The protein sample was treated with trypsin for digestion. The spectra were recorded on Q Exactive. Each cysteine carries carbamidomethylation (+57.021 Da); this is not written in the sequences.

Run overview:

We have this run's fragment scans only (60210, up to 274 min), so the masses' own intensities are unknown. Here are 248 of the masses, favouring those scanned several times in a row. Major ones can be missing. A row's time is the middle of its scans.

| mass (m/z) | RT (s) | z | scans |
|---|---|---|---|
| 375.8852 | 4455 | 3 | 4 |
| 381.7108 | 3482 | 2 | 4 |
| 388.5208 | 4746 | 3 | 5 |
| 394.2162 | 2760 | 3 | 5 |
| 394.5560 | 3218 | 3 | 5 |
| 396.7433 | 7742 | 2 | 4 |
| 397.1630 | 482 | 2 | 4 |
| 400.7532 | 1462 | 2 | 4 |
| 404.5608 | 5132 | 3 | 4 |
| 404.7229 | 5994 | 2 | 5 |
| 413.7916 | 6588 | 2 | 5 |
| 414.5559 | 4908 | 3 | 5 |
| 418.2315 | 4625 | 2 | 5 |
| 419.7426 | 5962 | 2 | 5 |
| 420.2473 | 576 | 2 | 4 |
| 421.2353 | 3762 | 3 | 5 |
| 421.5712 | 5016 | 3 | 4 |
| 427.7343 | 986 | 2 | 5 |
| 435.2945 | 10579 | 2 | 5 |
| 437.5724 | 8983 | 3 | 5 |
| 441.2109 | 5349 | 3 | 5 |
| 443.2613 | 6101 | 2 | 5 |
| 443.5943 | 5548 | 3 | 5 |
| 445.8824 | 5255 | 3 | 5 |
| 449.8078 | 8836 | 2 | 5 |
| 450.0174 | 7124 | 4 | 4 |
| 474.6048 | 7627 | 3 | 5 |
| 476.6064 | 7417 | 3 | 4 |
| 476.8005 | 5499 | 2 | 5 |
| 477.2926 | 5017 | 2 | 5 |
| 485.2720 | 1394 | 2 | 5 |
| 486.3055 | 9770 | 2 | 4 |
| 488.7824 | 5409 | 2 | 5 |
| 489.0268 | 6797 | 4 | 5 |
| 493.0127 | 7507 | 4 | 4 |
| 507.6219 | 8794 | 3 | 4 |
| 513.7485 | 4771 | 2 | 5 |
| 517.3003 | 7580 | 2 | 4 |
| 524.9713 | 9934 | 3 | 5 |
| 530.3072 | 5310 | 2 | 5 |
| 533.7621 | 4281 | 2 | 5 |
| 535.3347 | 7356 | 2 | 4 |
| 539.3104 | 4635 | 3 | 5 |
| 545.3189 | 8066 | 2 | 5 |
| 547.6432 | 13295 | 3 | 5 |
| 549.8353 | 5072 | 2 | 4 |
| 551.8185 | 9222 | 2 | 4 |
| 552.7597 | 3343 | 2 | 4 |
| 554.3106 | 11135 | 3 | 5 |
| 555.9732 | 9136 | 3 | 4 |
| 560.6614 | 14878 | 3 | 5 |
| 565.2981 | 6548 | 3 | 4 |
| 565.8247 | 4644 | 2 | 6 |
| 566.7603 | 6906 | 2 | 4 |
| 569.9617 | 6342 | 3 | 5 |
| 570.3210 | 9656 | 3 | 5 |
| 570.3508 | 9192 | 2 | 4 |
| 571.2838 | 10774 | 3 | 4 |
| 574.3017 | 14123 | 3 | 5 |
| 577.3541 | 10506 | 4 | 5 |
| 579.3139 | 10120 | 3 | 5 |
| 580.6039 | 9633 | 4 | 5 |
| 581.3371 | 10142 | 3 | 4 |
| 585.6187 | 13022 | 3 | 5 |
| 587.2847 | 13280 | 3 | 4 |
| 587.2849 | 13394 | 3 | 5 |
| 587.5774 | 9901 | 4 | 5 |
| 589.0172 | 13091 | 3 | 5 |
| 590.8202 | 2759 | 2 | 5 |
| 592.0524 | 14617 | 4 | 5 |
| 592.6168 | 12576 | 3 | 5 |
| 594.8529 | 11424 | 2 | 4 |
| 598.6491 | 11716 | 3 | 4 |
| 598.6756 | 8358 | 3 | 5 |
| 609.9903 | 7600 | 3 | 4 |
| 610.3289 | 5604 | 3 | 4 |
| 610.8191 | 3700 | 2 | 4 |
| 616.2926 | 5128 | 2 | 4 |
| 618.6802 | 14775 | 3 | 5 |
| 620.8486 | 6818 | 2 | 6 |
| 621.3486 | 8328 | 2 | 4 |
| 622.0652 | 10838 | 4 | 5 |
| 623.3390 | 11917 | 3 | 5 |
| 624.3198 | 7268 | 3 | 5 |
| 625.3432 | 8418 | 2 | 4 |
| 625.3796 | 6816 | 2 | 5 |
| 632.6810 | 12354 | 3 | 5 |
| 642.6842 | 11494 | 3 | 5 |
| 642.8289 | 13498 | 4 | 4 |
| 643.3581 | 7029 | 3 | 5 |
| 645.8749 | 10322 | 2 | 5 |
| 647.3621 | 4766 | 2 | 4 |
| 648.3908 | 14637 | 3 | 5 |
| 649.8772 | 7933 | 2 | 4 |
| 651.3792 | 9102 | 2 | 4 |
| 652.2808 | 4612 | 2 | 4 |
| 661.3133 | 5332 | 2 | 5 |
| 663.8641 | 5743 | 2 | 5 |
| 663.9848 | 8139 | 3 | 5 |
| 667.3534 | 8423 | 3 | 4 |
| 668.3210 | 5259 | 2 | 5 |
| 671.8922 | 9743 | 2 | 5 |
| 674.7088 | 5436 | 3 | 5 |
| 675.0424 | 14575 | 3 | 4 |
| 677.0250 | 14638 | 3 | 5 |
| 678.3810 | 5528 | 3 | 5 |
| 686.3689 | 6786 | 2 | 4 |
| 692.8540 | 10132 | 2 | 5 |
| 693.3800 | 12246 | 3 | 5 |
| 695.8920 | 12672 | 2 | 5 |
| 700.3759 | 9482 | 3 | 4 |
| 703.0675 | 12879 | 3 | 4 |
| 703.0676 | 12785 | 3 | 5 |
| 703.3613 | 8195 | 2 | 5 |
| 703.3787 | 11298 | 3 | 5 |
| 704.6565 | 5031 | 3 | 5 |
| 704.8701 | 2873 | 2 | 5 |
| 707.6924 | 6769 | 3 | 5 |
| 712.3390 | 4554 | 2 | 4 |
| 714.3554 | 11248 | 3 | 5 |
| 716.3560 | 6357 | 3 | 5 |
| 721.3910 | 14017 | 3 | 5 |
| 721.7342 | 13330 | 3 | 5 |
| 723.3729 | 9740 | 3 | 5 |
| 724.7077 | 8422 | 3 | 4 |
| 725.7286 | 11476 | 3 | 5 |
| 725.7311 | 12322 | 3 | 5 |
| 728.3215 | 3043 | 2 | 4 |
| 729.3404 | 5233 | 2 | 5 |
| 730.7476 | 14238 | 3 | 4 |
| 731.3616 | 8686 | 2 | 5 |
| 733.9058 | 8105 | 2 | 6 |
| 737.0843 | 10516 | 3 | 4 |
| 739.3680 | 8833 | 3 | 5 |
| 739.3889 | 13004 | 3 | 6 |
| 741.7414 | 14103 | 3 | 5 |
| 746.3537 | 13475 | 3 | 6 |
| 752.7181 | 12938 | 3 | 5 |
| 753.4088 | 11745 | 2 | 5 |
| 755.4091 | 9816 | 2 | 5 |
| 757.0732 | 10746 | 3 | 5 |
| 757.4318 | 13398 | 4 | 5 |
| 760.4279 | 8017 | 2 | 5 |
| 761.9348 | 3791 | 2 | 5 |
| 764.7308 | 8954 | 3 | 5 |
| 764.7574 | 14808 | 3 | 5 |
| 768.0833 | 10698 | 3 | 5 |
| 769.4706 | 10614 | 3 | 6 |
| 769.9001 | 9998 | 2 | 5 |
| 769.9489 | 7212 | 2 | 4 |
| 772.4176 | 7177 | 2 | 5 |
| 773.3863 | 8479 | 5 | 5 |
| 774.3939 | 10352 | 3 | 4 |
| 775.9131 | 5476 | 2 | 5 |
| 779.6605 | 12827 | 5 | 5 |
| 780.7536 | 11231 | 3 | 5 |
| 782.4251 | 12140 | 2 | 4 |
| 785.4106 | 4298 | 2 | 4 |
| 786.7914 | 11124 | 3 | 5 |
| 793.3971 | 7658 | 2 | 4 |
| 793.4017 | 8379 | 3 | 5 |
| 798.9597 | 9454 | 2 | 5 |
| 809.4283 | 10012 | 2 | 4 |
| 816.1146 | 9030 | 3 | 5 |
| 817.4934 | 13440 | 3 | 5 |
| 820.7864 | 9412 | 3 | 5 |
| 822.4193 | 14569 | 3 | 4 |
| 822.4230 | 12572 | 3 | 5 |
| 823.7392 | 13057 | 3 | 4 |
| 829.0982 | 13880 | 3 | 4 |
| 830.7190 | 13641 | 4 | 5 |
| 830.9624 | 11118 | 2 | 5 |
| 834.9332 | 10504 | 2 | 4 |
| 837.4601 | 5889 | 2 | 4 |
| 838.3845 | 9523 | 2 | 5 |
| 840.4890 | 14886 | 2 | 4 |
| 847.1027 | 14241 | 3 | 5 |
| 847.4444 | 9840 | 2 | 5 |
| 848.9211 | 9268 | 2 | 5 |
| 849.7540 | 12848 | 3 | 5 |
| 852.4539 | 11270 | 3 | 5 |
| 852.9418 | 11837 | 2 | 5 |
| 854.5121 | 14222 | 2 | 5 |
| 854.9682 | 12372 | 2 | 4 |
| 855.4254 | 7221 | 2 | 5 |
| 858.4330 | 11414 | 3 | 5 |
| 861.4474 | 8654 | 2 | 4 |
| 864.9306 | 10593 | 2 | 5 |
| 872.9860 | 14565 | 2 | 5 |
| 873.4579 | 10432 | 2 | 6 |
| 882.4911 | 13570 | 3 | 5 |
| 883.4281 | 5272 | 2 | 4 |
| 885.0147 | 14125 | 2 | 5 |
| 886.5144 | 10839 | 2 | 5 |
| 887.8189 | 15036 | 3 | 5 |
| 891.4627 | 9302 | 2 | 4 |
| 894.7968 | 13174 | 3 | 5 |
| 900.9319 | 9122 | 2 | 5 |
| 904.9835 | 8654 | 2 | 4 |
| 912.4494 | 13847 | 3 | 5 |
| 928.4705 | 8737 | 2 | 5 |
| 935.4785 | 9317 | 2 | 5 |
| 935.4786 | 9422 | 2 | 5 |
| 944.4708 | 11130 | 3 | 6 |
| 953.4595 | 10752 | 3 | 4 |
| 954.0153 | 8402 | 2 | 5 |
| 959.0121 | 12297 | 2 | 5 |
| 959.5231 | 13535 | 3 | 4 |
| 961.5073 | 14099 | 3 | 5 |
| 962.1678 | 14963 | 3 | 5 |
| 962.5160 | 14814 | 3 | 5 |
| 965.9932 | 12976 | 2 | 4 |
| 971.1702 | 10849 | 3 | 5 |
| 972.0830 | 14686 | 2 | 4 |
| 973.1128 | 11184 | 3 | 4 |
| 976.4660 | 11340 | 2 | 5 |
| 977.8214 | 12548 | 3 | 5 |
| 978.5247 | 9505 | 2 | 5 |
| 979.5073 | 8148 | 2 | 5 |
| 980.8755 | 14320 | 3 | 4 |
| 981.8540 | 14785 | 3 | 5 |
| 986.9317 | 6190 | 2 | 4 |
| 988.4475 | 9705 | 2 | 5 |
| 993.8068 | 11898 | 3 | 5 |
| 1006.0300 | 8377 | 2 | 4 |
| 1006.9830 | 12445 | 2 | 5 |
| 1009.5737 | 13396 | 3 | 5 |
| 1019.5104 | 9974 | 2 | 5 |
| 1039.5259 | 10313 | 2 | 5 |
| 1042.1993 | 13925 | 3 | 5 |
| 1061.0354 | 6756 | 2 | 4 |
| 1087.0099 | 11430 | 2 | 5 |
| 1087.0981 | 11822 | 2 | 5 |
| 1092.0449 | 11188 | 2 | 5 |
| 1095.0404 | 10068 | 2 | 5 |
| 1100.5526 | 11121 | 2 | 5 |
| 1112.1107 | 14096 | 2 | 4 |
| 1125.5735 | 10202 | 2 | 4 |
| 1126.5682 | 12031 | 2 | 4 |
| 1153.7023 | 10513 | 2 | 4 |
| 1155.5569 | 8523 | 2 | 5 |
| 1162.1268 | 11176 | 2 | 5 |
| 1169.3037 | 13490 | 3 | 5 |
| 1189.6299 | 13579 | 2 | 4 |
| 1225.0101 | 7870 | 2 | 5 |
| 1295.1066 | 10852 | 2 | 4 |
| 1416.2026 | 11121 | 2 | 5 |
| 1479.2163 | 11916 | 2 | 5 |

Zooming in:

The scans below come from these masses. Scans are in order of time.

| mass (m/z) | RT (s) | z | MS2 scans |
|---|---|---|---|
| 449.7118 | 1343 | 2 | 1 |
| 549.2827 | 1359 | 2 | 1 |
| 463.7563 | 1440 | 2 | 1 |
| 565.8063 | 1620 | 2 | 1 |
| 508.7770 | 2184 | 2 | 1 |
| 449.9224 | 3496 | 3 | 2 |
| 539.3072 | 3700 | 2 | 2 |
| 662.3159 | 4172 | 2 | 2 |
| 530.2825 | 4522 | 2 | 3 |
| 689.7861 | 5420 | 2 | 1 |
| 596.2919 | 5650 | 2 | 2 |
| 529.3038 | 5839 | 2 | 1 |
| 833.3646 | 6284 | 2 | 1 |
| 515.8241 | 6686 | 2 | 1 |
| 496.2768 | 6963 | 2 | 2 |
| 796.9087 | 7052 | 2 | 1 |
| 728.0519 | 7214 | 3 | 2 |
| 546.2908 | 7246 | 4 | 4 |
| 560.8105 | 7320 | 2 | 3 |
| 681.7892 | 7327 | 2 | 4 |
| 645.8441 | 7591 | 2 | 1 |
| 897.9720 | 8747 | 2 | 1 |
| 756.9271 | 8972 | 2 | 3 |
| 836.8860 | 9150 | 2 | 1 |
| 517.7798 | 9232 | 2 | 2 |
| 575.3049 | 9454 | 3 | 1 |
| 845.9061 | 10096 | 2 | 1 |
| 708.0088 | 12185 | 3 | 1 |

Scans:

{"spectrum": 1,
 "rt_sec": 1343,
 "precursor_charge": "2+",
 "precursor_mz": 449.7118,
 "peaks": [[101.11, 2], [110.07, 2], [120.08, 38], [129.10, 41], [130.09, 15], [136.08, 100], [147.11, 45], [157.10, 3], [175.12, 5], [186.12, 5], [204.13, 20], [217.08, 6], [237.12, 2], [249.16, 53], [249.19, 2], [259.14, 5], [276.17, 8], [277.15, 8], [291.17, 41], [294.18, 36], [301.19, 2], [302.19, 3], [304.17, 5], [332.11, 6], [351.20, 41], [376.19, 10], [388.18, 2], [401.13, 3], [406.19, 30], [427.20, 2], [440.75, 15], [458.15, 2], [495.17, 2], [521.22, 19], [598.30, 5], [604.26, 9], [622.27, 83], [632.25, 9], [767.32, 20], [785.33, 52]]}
Annotated peaks:
ion	m/z
y(1) +K	147.11
y(2) +G	204.13
y(3) +S	291.17
y(4) +D	406.19
y(5) +D	521.22
y(6) +T	622.27
y(7) +Y	785.33
b(2) +IY	277.15
y(1)-H2O	129.10
y(1)-NH3	130.09
y(2)-H2O	186.12
y(4)-H2O	388.18
y(6)-H2O	604.26
y(7)-H2O	767.32
b(2)-H2O	259.14
a(2)	249.16
internal-TD	217.08
internal-TDD	332.11
internal-YTDD	495.17
Imm-K	101.11
Imm-Y	136.08
Leading candidate: IYTDDSGK (99%)

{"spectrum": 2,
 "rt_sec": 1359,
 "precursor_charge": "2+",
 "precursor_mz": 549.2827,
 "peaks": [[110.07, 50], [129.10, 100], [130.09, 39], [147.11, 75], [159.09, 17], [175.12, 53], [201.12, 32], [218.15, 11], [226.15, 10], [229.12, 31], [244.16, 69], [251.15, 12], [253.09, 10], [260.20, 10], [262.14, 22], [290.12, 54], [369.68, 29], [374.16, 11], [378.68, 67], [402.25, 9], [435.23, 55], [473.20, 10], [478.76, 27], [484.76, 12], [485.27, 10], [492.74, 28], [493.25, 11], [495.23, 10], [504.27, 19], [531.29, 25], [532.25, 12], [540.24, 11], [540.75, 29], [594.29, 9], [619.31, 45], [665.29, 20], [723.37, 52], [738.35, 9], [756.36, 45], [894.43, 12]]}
Annotated peaks:
ion	m/z
y(1) +K	147.11
y(2) +D	262.14
y(4) +NK	504.27
y(5) +D	619.31
y(6) +H	756.36
y(6)++	378.68
y(7)++ +L	435.23
y(8)++ +D	492.74
b(2) +LD	229.12
b(5) +LHD	594.29
y(1)-H2O	129.10
y(1)-NH3	130.09
y(6)-H2O	738.35
y(6)-H2O++	369.68
a(2)	201.12
internal-LH	251.15
internal-HD	253.09
internal-DNKD	473.20
internal-HDNK	495.23
Imm-H	110.07
Leading candidate: LDLHDNKDK (99%)

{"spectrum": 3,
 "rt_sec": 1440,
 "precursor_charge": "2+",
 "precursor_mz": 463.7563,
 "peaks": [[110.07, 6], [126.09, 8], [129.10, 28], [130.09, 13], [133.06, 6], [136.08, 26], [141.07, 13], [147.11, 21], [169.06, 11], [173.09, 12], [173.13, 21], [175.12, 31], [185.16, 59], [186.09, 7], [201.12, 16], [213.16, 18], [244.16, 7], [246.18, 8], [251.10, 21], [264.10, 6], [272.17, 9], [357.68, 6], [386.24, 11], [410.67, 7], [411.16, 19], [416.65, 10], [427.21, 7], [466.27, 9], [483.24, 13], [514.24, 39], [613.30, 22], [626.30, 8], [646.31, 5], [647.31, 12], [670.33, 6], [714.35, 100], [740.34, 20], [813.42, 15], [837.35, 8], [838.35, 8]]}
Annotated peaks:
ion	m/z
y(1) +R	175.12
y(4) +SHD	514.24
y(5) +V	613.30
y(6) +T	714.35
y(6)++	357.68
y(7) +V	813.42
b(2) +IV	213.16
a(2)	185.16
internal-VT-CO	173.13
internal-VT	201.12
Imm-H	110.07
Leading candidate: IVTVSHDR (99%)

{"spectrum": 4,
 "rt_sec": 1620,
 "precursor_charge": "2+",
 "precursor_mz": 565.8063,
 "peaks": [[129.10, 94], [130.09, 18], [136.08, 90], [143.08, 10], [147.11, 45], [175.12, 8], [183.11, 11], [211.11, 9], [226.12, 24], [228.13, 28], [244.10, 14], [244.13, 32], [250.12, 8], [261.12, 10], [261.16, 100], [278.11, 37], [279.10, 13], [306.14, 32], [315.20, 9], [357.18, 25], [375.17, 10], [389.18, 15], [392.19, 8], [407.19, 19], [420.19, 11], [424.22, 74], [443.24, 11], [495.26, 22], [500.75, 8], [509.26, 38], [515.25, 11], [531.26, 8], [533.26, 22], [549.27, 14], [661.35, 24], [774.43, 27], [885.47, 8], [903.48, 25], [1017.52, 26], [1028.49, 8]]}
Annotated peaks:
ion	m/z
y(1) +K	147.11
y(4) +EQE	533.26
y(5) +K	661.35
y(6) +L	774.43
y(7) +E	903.48
y(8) +N	1017.52
y(8)++	509.26
b(2) +IN	228.13
b(3) +E	357.18
y(1)-H2O	129.10
y(1)-NH3	130.09
y(4)-H2O	515.25
y(7)-H2O	885.47
y(7)-H2O++	443.24
y(8)-NH3++	500.75
b(2)-NH3	211.11
Leading candidate: INELKEQEK (99%)

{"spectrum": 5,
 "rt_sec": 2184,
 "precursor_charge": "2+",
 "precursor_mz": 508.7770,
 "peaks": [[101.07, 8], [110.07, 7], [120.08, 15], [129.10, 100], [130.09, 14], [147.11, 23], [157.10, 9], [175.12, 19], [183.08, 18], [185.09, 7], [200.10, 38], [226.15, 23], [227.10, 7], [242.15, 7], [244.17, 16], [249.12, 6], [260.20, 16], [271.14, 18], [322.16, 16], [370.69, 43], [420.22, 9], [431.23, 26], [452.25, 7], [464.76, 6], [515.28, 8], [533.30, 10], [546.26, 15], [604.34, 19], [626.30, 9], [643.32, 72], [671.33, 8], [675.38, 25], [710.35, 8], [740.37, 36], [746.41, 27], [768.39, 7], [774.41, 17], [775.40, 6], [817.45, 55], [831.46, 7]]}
Annotated peaks:
ion	m/z
y(1) +R	175.12
y(4) +TSG	420.22
y(5) +L	533.30
y(6) +A	604.34
y(7) +A	675.38
y(8) +A	746.41
y(9) +A	817.45
b(2) +AQ	200.10
b(3) +A	271.14
b(2)-NH3	183.08
b(9)-NH3	768.39
Imm-Q	101.07
Leading candidate: AQAAAALTSGR (99%)

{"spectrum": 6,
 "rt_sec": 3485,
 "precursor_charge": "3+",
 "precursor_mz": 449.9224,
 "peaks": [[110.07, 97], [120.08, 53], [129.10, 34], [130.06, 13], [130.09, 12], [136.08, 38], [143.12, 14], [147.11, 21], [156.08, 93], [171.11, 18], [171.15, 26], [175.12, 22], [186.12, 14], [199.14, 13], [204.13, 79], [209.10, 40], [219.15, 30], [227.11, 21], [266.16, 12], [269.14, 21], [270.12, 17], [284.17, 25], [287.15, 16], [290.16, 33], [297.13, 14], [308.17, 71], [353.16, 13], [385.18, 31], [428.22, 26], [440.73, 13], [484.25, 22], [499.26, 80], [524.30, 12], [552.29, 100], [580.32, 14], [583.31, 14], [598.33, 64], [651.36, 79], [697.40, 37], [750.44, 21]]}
Annotated peaks:
ion	m/z
y(1) +K	147.11
y(2) +H	284.17
y(4) +GS	428.22
y(5) +A	499.26
y(6) +V	598.33
y(7) +V	697.40
b(2) +HA	209.10
b(3) +V	308.17
b(5) +PF	552.29
b(6) +V	651.36
b(7) +V	750.44
y(1)-H2O	129.10
y(1)-NH3	130.09
y(2)-H2O	266.16
y(6)-H2O	580.32
b(3)-H2O	290.16
a(5)	524.30
internal-AV-CO	143.12
internal-AV	171.11
internal-VV-CO	171.15
internal-VV	199.14
internal-AGSH	353.16
Imm-H	110.07
Imm-F	120.08
Leading candidate: HAVPFVVVAGSHK (99%)

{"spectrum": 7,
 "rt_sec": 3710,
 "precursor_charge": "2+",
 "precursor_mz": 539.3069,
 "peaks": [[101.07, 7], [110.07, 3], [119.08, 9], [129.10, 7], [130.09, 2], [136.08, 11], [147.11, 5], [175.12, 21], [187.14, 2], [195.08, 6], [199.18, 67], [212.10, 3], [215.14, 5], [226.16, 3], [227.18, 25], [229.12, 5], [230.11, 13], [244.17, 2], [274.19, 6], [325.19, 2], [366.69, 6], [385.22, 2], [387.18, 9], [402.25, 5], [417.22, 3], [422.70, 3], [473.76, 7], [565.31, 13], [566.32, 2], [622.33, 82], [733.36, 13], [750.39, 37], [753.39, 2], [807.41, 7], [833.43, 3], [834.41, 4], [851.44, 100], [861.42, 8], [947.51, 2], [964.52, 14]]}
Annotated peaks:
ion	m/z
y(1) +R	175.12
y(2) +V	274.19
y(3) +Q	402.25
y(4) +Y	565.31
y(5) +G	622.33
y(6) +Q	750.39
y(7) +T	851.44
y(8) +L	964.52
b(2) +LL	227.18
y(3)-NH3	385.22
y(6)-NH3	733.36
y(7)-H2O	833.43
y(7)-NH3	834.41
y(7)-H2O++	417.22
y(8)-H2O++	473.76
a(2)	199.18
internal-LT-CO	187.14
internal-TQ-H2O	212.10
internal-LT	215.14
internal-TQ	230.11
Imm-Q	101.07
Imm-Y	136.08
Leading candidate: LLTQGYQVR (99%)

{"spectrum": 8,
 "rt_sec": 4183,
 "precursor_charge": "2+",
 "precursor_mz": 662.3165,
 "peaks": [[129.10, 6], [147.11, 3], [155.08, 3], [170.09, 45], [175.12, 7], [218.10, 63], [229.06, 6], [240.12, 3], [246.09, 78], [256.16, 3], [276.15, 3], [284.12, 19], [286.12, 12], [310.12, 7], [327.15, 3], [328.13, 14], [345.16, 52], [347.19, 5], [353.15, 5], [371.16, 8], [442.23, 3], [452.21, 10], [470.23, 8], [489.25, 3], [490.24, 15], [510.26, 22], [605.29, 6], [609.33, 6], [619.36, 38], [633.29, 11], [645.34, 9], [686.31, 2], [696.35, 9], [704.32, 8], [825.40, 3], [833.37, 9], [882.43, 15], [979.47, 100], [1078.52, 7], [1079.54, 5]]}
Annotated peaks:
ion	m/z
y(1) +K	147.11
y(3) +GE[+14.0157]	347.19
y(4) +Y	510.26
y(5) +V	609.33
y(6) +S	696.35
y(7) +E	825.40
y(8) +G	882.43
y(9) +P	979.47
y(9)++	490.24
y(11)++ +MV	605.29
b(2) +NM	246.09
b(3) +V	345.16
y(1)-H2O	129.10
b(2)-NH3	229.06
b(3)-H2O	327.15
b(3)-NH3	328.13
a(2)	218.10
internal-PG	155.08
internal-PGE	284.12
internal-PGES	371.16
internal-PGESV	470.23
internal-PGESVY	633.29
Leading candidate: NMVPGESVYGE[+14.0157]K (75%)

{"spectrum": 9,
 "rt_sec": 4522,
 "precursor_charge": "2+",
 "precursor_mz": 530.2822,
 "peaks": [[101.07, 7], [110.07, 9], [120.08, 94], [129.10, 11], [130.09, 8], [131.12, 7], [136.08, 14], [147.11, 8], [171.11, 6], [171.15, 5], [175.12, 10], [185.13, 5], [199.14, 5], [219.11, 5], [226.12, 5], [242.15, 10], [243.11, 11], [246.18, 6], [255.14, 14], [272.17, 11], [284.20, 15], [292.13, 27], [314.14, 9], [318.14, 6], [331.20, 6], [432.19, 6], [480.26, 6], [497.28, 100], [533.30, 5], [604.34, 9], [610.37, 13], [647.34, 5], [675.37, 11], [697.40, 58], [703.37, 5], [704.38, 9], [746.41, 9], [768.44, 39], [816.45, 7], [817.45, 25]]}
Annotated peaks:
ion	m/z
y(1) +R	175.12
y(5)	533.30
y(6) +A	604.34
y(7) +A	675.37
y(8) +A	746.41
y(9) +A	817.45
b(2) +[+43.0058]-AQ	243.11
b(3) +A	314.14
Imm-Q	101.07
Leading candidate: [+43.0058]-AQAAAALTSGR (40%)

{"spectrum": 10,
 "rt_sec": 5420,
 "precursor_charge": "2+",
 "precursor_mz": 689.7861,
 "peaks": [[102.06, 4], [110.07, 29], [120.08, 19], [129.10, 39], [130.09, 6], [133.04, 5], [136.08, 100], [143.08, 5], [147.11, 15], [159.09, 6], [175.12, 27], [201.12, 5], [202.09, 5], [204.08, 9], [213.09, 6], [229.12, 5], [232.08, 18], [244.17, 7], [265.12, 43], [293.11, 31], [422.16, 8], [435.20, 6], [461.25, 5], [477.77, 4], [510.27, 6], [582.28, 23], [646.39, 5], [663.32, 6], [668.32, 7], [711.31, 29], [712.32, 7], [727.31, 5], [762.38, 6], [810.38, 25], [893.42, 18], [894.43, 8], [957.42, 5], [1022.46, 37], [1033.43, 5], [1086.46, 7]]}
Annotated peaks:
ion	m/z
y(1) +R	175.12
y(3) +ME	435.20
y(4) +F	582.28
y(5) +E	711.31
y(6) +V	810.38
y(7) +M[+15.9949]	957.42
y(8) +E	1086.46
b(2) +YE	293.11
b(3) +E	422.16
y(7)-CH4SO	893.42
y(8)-CH4SO	1022.46
a(2)	265.12
internal-VE-CO	201.12
internal-VE	229.12
Imm-E	102.06
Imm-F	120.08
Imm-Y	136.08
Leading candidate: YEEM[+15.9949]VEFMER (99%)

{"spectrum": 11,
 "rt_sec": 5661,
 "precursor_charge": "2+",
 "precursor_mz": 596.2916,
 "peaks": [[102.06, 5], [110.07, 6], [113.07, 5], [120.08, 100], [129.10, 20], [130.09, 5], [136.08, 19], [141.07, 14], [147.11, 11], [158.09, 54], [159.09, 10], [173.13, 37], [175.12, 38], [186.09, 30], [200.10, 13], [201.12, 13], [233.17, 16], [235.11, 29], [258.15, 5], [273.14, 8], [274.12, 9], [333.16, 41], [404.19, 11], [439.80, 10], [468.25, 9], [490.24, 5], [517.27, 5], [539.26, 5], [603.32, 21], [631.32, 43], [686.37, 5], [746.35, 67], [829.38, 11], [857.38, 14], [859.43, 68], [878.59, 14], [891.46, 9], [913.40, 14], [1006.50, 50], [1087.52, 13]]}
Annotated peaks: none made
Leading candidate: none found

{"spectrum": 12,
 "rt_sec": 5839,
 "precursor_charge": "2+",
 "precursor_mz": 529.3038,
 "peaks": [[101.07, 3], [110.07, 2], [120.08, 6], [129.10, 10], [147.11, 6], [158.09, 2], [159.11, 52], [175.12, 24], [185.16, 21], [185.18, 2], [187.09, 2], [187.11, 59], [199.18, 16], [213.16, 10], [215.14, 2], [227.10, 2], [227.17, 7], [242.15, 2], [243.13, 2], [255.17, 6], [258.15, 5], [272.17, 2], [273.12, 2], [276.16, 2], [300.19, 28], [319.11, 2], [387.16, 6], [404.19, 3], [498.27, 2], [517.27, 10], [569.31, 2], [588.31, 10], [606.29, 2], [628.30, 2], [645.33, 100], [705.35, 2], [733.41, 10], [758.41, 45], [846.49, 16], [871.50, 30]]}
Annotated peaks:
ion	m/z
y(1) +R	175.12
y(3) +ND	404.19
y(4) +L	517.27
y(5) +A	588.31
y(6) +G	645.33
y(7) +L	758.41
y(8) +L	871.50
b(2) +SV	187.11
b(3) +L	300.19
y(1)-NH3	158.09
y(2)-NH3	273.12
y(3)-NH3	387.16
y(6)-NH3	628.30
a(2)	159.11
internal-VL-CO	185.16
internal-LL-CO	199.18
internal-VL	213.16
internal-LL	227.17
internal-LGA	242.15
Leading candidate: SVLLGALNDR (99%)

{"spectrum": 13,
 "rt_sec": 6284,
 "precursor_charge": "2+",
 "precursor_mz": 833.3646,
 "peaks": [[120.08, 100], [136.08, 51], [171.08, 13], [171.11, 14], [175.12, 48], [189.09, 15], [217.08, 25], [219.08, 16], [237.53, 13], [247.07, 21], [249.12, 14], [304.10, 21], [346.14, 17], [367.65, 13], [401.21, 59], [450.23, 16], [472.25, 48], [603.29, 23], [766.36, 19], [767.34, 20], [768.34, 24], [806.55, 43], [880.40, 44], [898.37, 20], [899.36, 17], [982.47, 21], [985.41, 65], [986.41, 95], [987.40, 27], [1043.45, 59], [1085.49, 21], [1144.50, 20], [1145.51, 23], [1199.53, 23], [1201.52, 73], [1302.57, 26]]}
Annotated peaks:
ion	m/z
y(1) +R	175.12
y(3) +PE	401.21
y(4) +A	472.25
y(5) +M	603.29
y(6) +Y	766.36
y(7) +N	880.40
y(8) +Y	1043.45
y(9) +T	1144.50
y(10) +G	1201.52
y(11) +T	1302.57
b(2) +DT	217.08
y(13)-NH3++	767.34
b(3)-H2O	346.14
a(2)	189.09
internal-TF	249.12
Imm-F	120.08
Imm-Y	136.08
y(9) M+1	1145.51
Leading candidate: DTFTGTYNYMAPER (99%)
Likely interfering peptide: DMGYNVSMMADSTSR/2 at m/z 832.84, with b(2) 247.07, b(3) 304.10, y(4) 450.23, y(8) 898.37, y(9) 985.41

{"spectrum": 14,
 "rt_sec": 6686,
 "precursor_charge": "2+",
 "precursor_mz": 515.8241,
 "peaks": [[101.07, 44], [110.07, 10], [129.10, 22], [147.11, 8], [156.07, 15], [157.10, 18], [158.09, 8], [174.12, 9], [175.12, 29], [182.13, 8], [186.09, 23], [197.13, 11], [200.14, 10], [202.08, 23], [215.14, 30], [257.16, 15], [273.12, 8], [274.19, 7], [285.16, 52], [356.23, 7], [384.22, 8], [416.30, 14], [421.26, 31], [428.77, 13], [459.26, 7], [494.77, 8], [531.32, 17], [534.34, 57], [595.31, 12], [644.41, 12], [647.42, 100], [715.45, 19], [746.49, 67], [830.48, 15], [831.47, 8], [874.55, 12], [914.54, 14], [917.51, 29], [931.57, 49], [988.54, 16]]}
Annotated peaks:
ion	m/z
y(1) +R	175.12
y(2) +V	274.19
y(3) +F	421.26
y(4) +I	534.34
y(5) +I	647.42
y(6) +V	746.49
y(7) +Q	874.55
y(8) +G	931.57
b(2) +VG	157.10
b(3) +Q	285.16
b(4) +V	384.22
y(1)-NH3	158.09
y(8)-NH3	914.54
a(2)	129.10
a(3)	257.16
a(4)	356.23
internal-GQ	186.09
Imm-Q	101.07
Leading candidate: VGQVIIFVR (99%)

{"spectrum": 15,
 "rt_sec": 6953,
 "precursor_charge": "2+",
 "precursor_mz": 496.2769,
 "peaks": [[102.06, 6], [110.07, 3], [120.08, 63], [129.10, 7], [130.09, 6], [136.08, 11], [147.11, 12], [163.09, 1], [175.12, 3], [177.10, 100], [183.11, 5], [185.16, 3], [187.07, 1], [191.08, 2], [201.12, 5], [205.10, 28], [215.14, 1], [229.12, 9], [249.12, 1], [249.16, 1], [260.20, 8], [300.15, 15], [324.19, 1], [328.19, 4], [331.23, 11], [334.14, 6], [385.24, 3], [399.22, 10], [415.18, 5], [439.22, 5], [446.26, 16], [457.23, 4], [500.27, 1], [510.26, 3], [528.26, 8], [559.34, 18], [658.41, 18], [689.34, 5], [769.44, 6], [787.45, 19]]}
Annotated peaks:
ion	m/z
y(1) +K	147.11
y(2) +I	260.20
y(3) +A	331.23
y(4) +D	446.26
y(5) +I	559.34
y(6) +V	658.41
y(7) +E	787.45
b(2) +GF	205.10
b(3) +E	334.14
y(1)-H2O	129.10
y(1)-NH3	130.09
y(7)-H2O	769.44
a(2)	177.10
internal-DA	187.07
internal-EV-CO	201.12
internal-EV	229.12
internal-IDA	300.15
internal-VID	328.19
internal-VIDA	399.22
internal-EVID	457.23
Imm-E	102.06
Imm-F	120.08
Leading candidate: GFEVIDAIK (99%)

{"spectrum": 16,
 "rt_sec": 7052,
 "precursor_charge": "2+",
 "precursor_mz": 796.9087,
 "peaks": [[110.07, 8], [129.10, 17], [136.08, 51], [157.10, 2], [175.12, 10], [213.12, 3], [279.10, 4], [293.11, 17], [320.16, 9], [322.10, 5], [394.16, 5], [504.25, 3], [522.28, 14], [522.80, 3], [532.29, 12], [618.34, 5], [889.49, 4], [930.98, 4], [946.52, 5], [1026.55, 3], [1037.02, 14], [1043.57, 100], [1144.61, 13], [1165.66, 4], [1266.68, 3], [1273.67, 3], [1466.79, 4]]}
Annotated peaks:
ion	m/z
y(1) +R	175.12
y(6)	618.34
y(9) +GTI	889.49
y(10) +G	946.52
y(11) +P	1043.57
y(12) +T	1144.61
y(13) +E	1273.67
b(2) +GV	157.10
b(3) +Y	320.16
y(11)-NH3	1026.55
a(2)	129.10
internal-YE	293.11
internal-YET	394.16
Imm-Y	136.08
Leading candidate: GVYETPGGTIMAAAVR (99%)

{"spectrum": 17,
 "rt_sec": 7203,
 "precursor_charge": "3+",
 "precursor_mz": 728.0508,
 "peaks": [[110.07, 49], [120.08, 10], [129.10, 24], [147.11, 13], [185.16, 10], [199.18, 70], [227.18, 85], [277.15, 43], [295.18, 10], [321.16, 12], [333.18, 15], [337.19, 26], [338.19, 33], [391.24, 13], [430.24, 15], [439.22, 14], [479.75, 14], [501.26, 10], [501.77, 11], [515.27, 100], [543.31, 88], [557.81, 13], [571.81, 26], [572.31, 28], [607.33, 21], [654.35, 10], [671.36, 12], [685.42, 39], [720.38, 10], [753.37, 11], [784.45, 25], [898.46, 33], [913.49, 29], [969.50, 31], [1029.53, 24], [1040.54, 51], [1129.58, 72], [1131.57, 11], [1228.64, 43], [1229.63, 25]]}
Annotated peaks:
ion	m/z
y(1) +K	147.11
y(3) +YE	439.22
y(8)	898.46
y(9) +A	969.50
y(10) +A	1040.54
b(9)++	479.75
b(10) +A	1029.53
b(10)++	515.27
b(11)++ +L	571.81
b(12)++ +A	607.33
b(14)++ +AG	671.36
y(1)-H2O	129.10
Imm-H	110.07
Imm-F	120.08
b(11)++ M+1	572.31
Leading candidate: HKQHLGEAGALAAGAFALYEK (90%)

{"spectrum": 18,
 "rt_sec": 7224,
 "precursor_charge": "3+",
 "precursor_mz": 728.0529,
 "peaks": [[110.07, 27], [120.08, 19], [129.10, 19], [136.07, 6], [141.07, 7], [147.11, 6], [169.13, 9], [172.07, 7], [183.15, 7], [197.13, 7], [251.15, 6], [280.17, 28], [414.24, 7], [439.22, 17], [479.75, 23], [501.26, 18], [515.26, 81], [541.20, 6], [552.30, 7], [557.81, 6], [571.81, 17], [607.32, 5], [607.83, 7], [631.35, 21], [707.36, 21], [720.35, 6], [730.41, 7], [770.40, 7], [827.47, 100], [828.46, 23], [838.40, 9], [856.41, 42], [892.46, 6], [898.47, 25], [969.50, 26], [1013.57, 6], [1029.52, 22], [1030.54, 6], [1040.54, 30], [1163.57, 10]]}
Same precursor as scan 17 and at about the same time. The peaks in common include that scan's b(10)++, b(11)++, b(12)++, y(1), y(3), y(8), y(9) and y(10).
Annotated peaks:
ion	m/z
y(1) +K	147.11
y(3) +YE	439.22
y(4) +L	552.30
y(6) +FA	770.40
y(8) +GA	898.47
y(9) +A	969.50
y(10) +A	1040.54
b(9)++	479.75
b(10) +A	1029.52
b(10)++	515.26
b(11)++ +L	571.81
b(12)++ +A	607.32
y(1)-H2O	129.10
internal-HL	251.15
Imm-H	110.07
Imm-F	120.08
Imm-Y	136.07
b(12)++ M+1	607.83
Leading candidate: HKQHLGEAGALAAGAFALYEK (90%)

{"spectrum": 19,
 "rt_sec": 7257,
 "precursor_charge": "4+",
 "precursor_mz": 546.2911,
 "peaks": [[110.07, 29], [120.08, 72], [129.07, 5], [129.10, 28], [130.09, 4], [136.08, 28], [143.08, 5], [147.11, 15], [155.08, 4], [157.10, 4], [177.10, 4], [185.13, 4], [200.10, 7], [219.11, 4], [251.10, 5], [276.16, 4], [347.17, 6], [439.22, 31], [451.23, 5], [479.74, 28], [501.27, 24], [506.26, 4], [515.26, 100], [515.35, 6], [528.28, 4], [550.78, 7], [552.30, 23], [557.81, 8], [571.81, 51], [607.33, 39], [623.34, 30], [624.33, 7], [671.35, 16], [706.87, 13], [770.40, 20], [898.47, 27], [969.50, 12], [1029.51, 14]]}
The same neutral mass as scan 18, at another charge. Shared peaks include that scan's b(11)++, b(12)++, y(1), y(3), y(4), y(6), y(8) and y(9).
Annotated peaks:
ion	m/z
y(1) +K	147.11
y(2) +E	276.16
y(3) +Y	439.22
y(4) +L	552.30
y(5) +A	623.34
y(6) +F	770.40
y(8) +GA	898.47
y(9) +A	969.50
b(8)++	451.23
b(9)++ +G	479.74
b(10) +A	1029.51
b(10)++	515.26
b(11)++ +L	571.81
b(12)++ +A	607.33
b(14)++ +AG	671.35
b(15)++ +A	706.87
y(1)-H2O	129.10
y(1)-NH3	130.09
b(10)-H2O++	506.26
internal-AG	129.07
internal-AA	143.08
internal-AL	185.13
internal-AGA	200.10
internal-AF	219.11
internal-AGAF	347.17
Imm-H	110.07
Imm-F	120.08
Imm-Y	136.08
Leading candidate: HKQHLGEAGALAAGAFALYEK (99%)

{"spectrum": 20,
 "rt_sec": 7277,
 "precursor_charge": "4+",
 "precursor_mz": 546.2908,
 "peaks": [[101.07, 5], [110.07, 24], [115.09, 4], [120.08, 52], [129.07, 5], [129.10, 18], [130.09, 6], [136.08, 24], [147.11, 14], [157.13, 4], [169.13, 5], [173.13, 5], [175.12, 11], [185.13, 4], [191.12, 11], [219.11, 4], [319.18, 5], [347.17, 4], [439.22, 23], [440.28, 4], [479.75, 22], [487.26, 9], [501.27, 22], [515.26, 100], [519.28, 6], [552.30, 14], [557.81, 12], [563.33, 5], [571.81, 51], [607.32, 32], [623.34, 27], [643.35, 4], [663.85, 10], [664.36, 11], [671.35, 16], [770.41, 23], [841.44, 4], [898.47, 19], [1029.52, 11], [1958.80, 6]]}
Same precursor as scan 19 and at about the same time. Recurring here: that scan's b(12)++, b(14)++, y(1), y(3), y(4), y(5), y(6) and y(8).
Annotated peaks:
ion	m/z
y(1) +K	147.11
y(3) +YE	439.22
y(4) +L	552.30
y(5) +A	623.34
y(6) +F	770.41
y(7) +A	841.44
y(8) +G	898.47
b(9)++	479.75
b(10) +A	1029.52
b(10)++	515.26
b(11)++ +L	571.81
b(12)++ +A	607.32
b(14)++ +AG	671.35
y(1)-H2O	129.10
y(1)-NH3	130.09
internal-AG	129.07
internal-AL-CO	157.13
internal-AL	185.13
internal-AF-CO	191.12
internal-AF	219.11
internal-AGAF	347.17
Imm-Q	101.07
Imm-H	110.07
Imm-F	120.08
Imm-Y	136.08
Leading candidate: HKQHLGEAGALAAGAFALYEK (99%)

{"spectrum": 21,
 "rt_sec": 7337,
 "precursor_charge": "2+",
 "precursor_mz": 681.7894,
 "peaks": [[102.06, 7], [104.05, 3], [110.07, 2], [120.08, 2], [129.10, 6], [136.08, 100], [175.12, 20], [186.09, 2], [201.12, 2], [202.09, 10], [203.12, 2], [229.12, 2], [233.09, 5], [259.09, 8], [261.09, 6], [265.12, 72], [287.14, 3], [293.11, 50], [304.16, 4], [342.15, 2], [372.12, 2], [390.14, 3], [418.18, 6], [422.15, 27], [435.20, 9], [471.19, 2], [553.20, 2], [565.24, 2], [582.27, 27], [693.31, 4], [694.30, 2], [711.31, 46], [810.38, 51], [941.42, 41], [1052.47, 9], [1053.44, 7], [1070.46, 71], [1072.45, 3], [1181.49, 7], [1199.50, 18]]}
Compared with scan 10, this peptide measures about 15.99 Da lighter. The peaks in common include scan 10's b(2), b(3), y(1), y(3), y(4), y(5) and y(6). Shifted by that mass: scan 10's y(7) to 941.42, y(8) to 1070.46.
Annotated peaks:
ion	m/z
y(1) +R	175.12
y(2) +E	304.16
y(3) +M	435.20
y(4) +F	582.27
y(5) +E	711.31
y(6) +V	810.38
y(7) +M	941.42
y(8) +E	1070.46
y(9) +E	1199.50
b(2) +YE	293.11
b(3) +E	422.15
b(4) +M	553.20
y(2)-NH3	287.14
y(3)-NH3	418.18
y(4)-NH3	565.24
y(5)-H2O	693.31
y(8)-NH3	1053.44
y(9)-H2O	1181.49
a(2)	265.12
internal-VE-CO	201.12
internal-VE	229.12
internal-EM-CO	233.09
internal-EE	259.09
internal-EM	261.09
Imm-E	102.06
Imm-M	104.05
Imm-F	120.08
Imm-Y	136.08
Leading candidate: YEEMVEFMER (99%)

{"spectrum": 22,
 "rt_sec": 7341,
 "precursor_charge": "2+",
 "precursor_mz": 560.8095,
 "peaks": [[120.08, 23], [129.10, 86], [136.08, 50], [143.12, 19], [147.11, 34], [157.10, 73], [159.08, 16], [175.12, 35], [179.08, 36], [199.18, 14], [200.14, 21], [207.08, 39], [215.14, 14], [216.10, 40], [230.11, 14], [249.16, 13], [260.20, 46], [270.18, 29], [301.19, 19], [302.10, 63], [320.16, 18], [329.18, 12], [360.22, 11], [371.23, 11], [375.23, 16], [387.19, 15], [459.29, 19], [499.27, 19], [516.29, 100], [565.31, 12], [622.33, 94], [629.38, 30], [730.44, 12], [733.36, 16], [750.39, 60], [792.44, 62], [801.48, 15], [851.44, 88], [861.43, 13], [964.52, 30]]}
Compared with scan 7, the neutral mass is about 43.01 Da heavier. Recurring here: that scan's y(1), y(4), y(5), y(6), y(7) and y(8). Moved by the same mass: that scan's b(2) to 270.18.
Annotated peaks:
ion	m/z
y(1) +R	175.12
y(4) +YQV	565.31
y(5) +G	622.33
y(6) +Q	750.39
y(7) +T	851.44
y(8) +L	964.52
b(1) +[+43.0058]-L	157.10
b(2) +L	270.18
b(3) +T	371.23
y(6)-NH3	733.36
a(1)	129.10
internal-LT	215.14
internal-TQ	230.11
Imm-Y	136.08
Leading candidate: [+43.0058]-LLTQGYQVR (90%)

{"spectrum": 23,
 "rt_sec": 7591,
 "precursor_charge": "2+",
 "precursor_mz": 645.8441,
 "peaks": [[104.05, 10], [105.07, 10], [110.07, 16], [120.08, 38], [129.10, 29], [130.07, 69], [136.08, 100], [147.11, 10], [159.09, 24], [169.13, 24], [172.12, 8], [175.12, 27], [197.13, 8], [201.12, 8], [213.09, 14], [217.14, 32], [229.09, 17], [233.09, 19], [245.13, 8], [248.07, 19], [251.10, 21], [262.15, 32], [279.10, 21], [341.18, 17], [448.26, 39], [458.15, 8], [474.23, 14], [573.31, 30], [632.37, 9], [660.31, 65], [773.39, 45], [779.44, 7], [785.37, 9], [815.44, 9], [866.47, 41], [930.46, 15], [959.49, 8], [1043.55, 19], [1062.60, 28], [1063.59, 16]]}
Annotated peaks:
ion	m/z
y(1) +R	175.12
y(2) +S	262.15
y(6)	632.37
y(7) +F	779.44
y(8) +S	866.47
y(10) +PV	1062.60
b(2) +NN	229.09
Imm-F	120.08
Leading candidate: NNPVSFSGLLSR (95%)

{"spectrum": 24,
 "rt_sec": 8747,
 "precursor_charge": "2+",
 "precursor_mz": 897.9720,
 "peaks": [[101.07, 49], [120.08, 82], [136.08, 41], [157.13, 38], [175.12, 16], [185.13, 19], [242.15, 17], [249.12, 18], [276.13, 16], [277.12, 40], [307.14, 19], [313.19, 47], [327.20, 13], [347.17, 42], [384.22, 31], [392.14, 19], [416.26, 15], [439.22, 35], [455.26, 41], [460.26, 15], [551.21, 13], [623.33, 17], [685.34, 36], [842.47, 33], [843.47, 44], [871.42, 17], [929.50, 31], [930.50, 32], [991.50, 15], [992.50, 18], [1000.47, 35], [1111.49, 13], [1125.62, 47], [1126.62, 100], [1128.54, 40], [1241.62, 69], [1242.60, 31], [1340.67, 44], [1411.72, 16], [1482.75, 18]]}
Annotated peaks:
ion	m/z
y(2) +CK	307.14
y(5) +HQL	685.34
y(6) +W	871.42
y(7) +E	1000.47
y(8) +Q	1128.54
y(9) +L	1241.62
y(10) +V	1340.67
y(11) +A	1411.72
y(12) +A	1482.75
b(2) +AL	185.13
b(3) +Q	313.19
b(4) +A	384.22
b(5) +A	455.26
y(8)-NH3	1111.49
a(2)	157.13
internal-AAV	242.15
Imm-Q	101.07
Leading candidate: ALQAAVLQEWHQLCK (99%)

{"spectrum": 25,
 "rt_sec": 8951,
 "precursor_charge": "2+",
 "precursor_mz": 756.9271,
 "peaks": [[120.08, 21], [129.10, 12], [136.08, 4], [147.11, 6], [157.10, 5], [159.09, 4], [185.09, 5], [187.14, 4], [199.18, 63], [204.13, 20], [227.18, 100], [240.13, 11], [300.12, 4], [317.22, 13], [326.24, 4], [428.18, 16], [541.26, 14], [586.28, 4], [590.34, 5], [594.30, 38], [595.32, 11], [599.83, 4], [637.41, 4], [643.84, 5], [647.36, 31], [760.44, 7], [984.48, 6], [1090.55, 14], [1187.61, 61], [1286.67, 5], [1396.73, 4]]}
Annotated peaks:
ion	m/z
y(1) +K	147.11
y(2) +G	204.13
y(3) +I	317.22
y(5) +CI	590.34
y(6) +G	647.36
y(7) +I	760.44
y(10) +SDQ	1090.55
y(11) +P	1187.61
y(11)++	594.30
y(12) +V	1286.67
y(12)++	643.84
b(2) +LL	227.18
b(3) +V	326.24
y(1)-H2O	129.10
a(2)	199.18
internal-PS-CO	157.10
internal-PS	185.09
internal-PSD	300.12
internal-PSDQ	428.18
internal-PSDQI	541.26
Leading candidate: LLVPSDQIGCIIGK (99%)

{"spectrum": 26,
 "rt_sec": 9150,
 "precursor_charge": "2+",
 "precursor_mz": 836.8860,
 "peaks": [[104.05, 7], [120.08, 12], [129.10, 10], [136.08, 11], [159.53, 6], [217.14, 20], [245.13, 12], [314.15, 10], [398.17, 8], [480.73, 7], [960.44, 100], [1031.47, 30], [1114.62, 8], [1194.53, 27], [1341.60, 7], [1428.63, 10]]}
Annotated peaks:
ion	m/z
y(8)	960.44
y(8)++	480.73
y(9) +A	1031.47
y(10) +Y	1194.53
y(11) +F	1341.60
y(12) +S	1428.63
b(2) +ML	245.13
b(3)-H2O	314.15
a(2)	217.14
internal-SFY	398.17
Imm-M	104.05
Imm-F	120.08
Imm-Y	136.08
Leading candidate: MLSFYAPGWCGEVR (90%)

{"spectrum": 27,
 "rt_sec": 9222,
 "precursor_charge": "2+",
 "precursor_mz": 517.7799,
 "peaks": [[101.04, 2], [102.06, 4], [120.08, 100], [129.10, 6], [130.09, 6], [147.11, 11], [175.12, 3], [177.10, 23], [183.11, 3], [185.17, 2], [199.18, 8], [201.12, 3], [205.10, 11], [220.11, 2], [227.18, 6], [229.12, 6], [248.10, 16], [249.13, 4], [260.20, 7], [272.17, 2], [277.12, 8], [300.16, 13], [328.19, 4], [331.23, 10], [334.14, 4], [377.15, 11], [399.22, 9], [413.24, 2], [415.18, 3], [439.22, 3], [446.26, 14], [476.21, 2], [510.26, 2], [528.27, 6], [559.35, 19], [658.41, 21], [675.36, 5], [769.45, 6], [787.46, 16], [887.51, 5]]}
Relative to scan 15, this peptide measures about 43.01 Da heavier. Recurring here: scan 15's y(1), y(2), y(3), y(4), y(5), y(6) and y(7). Shifted by that mass: that scan's b(2) to 248.10, b(3) to 377.15.
Annotated peaks:
ion	m/z
y(1) +K	147.11
y(2) +I	260.20
y(3) +A	331.23
y(4) +D	446.26
y(5) +I	559.35
y(6) +V	658.41
y(7) +E	787.46
b(1) +[+43.0058]-G	101.04
b(2) +F	248.10
b(3) +E	377.15
b(4) +V	476.21
y(1)-H2O	129.10
y(1)-NH3	130.09
y(7)-H2O	769.45
a(2)	220.11
internal-EV-CO	201.12
internal-EV	229.12
internal-FE-CO	249.13
internal-FE	277.12
internal-IDA	300.16
internal-VID	328.19
internal-VIDA	399.22
internal-IDAI	413.24
Imm-E	102.06
Imm-F	120.08
Leading candidate: [+43.0058]-GFEVIDAIK (80%)

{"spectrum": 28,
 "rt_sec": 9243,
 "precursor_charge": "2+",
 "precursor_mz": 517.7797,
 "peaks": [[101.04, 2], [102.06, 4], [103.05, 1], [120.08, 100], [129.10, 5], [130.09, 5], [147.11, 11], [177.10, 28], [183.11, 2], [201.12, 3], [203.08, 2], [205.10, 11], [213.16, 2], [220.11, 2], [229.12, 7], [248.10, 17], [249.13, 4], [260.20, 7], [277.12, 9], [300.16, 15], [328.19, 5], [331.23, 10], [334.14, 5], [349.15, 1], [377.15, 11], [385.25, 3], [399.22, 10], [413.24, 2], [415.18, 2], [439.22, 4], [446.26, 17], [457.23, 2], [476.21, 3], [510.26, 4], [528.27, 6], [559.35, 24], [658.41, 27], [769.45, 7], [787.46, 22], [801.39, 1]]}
Against scan 15, the neutral mass is about 43.01 Da heavier. Recurring here: scan 15's y(1), y(2), y(3), y(4), y(5), y(6) and y(7). Moved by the same mass: that scan's b(2) to 248.10, b(3) to 377.15.
Annotated peaks:
ion	m/z
y(1) +K	147.11
y(2) +I	260.20
y(3) +A	331.23
y(4) +D	446.26
y(5) +I	559.35
y(6) +V	658.41
y(7) +E	787.46
b(1) +[+43.0058]-G	101.04
b(2) +F	248.10
b(3) +E	377.15
b(4) +V	476.21
y(1)-H2O	129.10
y(1)-NH3	130.09
y(7)-H2O	769.45
a(2)	220.11
a(3)	349.15
internal-EV-CO	201.12
internal-VI	213.16
internal-EV	229.12
internal-FE	277.12
internal-IDA	300.16
internal-VID	328.19
internal-VIDA	399.22
internal-IDAI	413.24
internal-EVID	457.23
Imm-E	102.06
Imm-F	120.08
Leading candidate: [+43.0058]-GFEVIDAIK (80%)

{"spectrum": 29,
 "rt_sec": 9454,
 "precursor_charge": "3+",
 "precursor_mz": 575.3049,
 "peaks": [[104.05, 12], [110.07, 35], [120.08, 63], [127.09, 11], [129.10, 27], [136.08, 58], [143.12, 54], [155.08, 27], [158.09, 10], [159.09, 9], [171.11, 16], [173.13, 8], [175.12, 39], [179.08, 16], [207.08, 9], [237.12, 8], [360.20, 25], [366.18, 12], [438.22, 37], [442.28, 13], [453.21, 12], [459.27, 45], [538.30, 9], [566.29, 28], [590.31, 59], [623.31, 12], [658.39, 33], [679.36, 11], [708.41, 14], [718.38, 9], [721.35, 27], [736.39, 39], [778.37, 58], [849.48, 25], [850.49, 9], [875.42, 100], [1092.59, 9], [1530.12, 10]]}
Annotated peaks:
ion	m/z
y(1) +R	175.12
y(3) +NA	360.20
y(4) +V	459.27
y(5) +M	590.31
y(6) +M	721.35
y(7) +G	778.37
y(8) +P	875.42
y(8)++	438.22
b(2) +GL	171.11
b(6)	623.31
b(7) +L	736.39
b(8) +I	849.48
y(1)-NH3	158.09
b(7)-H2O	718.38
a(2)	143.12
a(7)	708.41
internal-PG-CO	127.09
internal-PG	155.08
internal-IDH	366.18
internal-SIDH	453.21
Imm-M	104.05
Imm-H	110.07
Leading candidate: GLSIDHLIPGMMVNAR (99%)

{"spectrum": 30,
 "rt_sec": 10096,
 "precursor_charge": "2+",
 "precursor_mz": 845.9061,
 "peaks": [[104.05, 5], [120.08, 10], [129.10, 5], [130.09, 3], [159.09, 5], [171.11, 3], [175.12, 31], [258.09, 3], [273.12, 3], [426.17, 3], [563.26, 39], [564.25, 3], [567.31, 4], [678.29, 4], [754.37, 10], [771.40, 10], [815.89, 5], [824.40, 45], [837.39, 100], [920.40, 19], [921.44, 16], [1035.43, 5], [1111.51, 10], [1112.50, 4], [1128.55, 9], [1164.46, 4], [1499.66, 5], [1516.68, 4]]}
Annotated peaks:
ion	m/z
y(1) +R	175.12
y(4) +SWD	563.26
y(5) +D	678.29
y(7) +LE	920.40
y(8) +D	1035.43
y(9) +E	1164.46
b(6)	771.40
b(9) +LED	1128.55
b(12) +SWD	1516.68
y(2)-NH3	273.12
b(6)-NH3	754.37
b(9)-NH3	1111.51
b(12)-NH3	1499.66
precursor-NH3++	837.39
Imm-W	159.09
Leading candidate: [+43.0058]-RLTLEDLEDSWDR (85%)

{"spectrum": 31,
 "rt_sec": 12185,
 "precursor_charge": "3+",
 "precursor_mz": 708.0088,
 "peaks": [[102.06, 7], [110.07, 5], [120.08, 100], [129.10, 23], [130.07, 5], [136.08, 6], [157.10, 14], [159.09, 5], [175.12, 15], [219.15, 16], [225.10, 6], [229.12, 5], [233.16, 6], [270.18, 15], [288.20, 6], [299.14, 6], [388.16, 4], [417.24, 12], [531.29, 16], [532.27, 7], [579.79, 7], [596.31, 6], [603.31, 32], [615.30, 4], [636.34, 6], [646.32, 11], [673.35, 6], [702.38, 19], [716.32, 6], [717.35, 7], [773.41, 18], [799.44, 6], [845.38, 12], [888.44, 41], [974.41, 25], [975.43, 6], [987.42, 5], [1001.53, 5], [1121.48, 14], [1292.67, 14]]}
Annotated peaks:
ion	m/z
y(1) +R	175.12
y(2) +L	288.20
y(3) +E	417.24
y(4) +D	532.27
y(5) +A	603.31
y(6) +V	702.38
y(7) +A	773.41
y(8) +D	888.44
y(9) +I	1001.53
b(2) +SH	225.10
b(3) +Y	388.16
b(6) +LNT	716.32
b(7) +E	845.38
b(8) +E	974.41
b(9) +F	1121.48
internal-ID	229.12
Imm-E	102.06
Imm-H	110.07
Imm-F	120.08
Imm-Y	136.08
Leading candidate: SHYLNTEEFIDAVADELR (99%)

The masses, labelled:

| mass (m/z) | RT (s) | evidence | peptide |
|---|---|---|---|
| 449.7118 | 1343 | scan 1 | IYTDDSGK |
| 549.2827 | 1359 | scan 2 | LDLHDNKDK |
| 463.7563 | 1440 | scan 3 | IVTVSHDR |
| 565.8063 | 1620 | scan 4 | INELKEQEK |
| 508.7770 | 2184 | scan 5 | AQAAAALTSGR |
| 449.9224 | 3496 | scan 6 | HAVPFVVVAGSHK |
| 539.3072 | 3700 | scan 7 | LLTQGYQVR |
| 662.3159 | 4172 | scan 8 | NMVPGESVYGE[+14.0157]K (uncertain) |
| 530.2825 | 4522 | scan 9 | [+43.0058]-AQAAAALTSGR (only a guess) |
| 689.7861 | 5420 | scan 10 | YEEM[+15.9949]VEFMER |
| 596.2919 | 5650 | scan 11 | unknown |
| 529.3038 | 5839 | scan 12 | SVLLGALNDR |
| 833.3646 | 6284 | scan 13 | DTFTGTYNYMAPER |
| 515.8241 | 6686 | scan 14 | VGQVIIFVR |
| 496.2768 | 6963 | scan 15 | GFEVIDAIK |
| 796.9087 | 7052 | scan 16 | GVYETPGGTIMAAAVR |
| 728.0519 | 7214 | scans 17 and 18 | HKQHLGEAGALAAGAFALYEK |
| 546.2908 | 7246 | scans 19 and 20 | HKQHLGEAGALAAGAFALYEK |
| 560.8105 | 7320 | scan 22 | [+43.0058]-LLTQGYQVR |
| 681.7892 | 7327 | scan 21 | YEEMVEFMER |
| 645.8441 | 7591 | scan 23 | NNPVSFSGLLSR |
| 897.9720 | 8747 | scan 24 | ALQAAVLQEWHQLCK |
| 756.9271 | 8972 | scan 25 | LLVPSDQIGCIIGK |
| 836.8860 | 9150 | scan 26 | MLSFYAPGWCGEVR |
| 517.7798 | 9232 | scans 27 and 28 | [+43.0058]-GFEVIDAIK (uncertain) |
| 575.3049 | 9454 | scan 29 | GLSIDHLIPGMMVNAR |
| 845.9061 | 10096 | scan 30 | [+43.0058]-RLTLEDLEDSWDR |
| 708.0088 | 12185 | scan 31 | SHYLNTEEFIDAVADELR |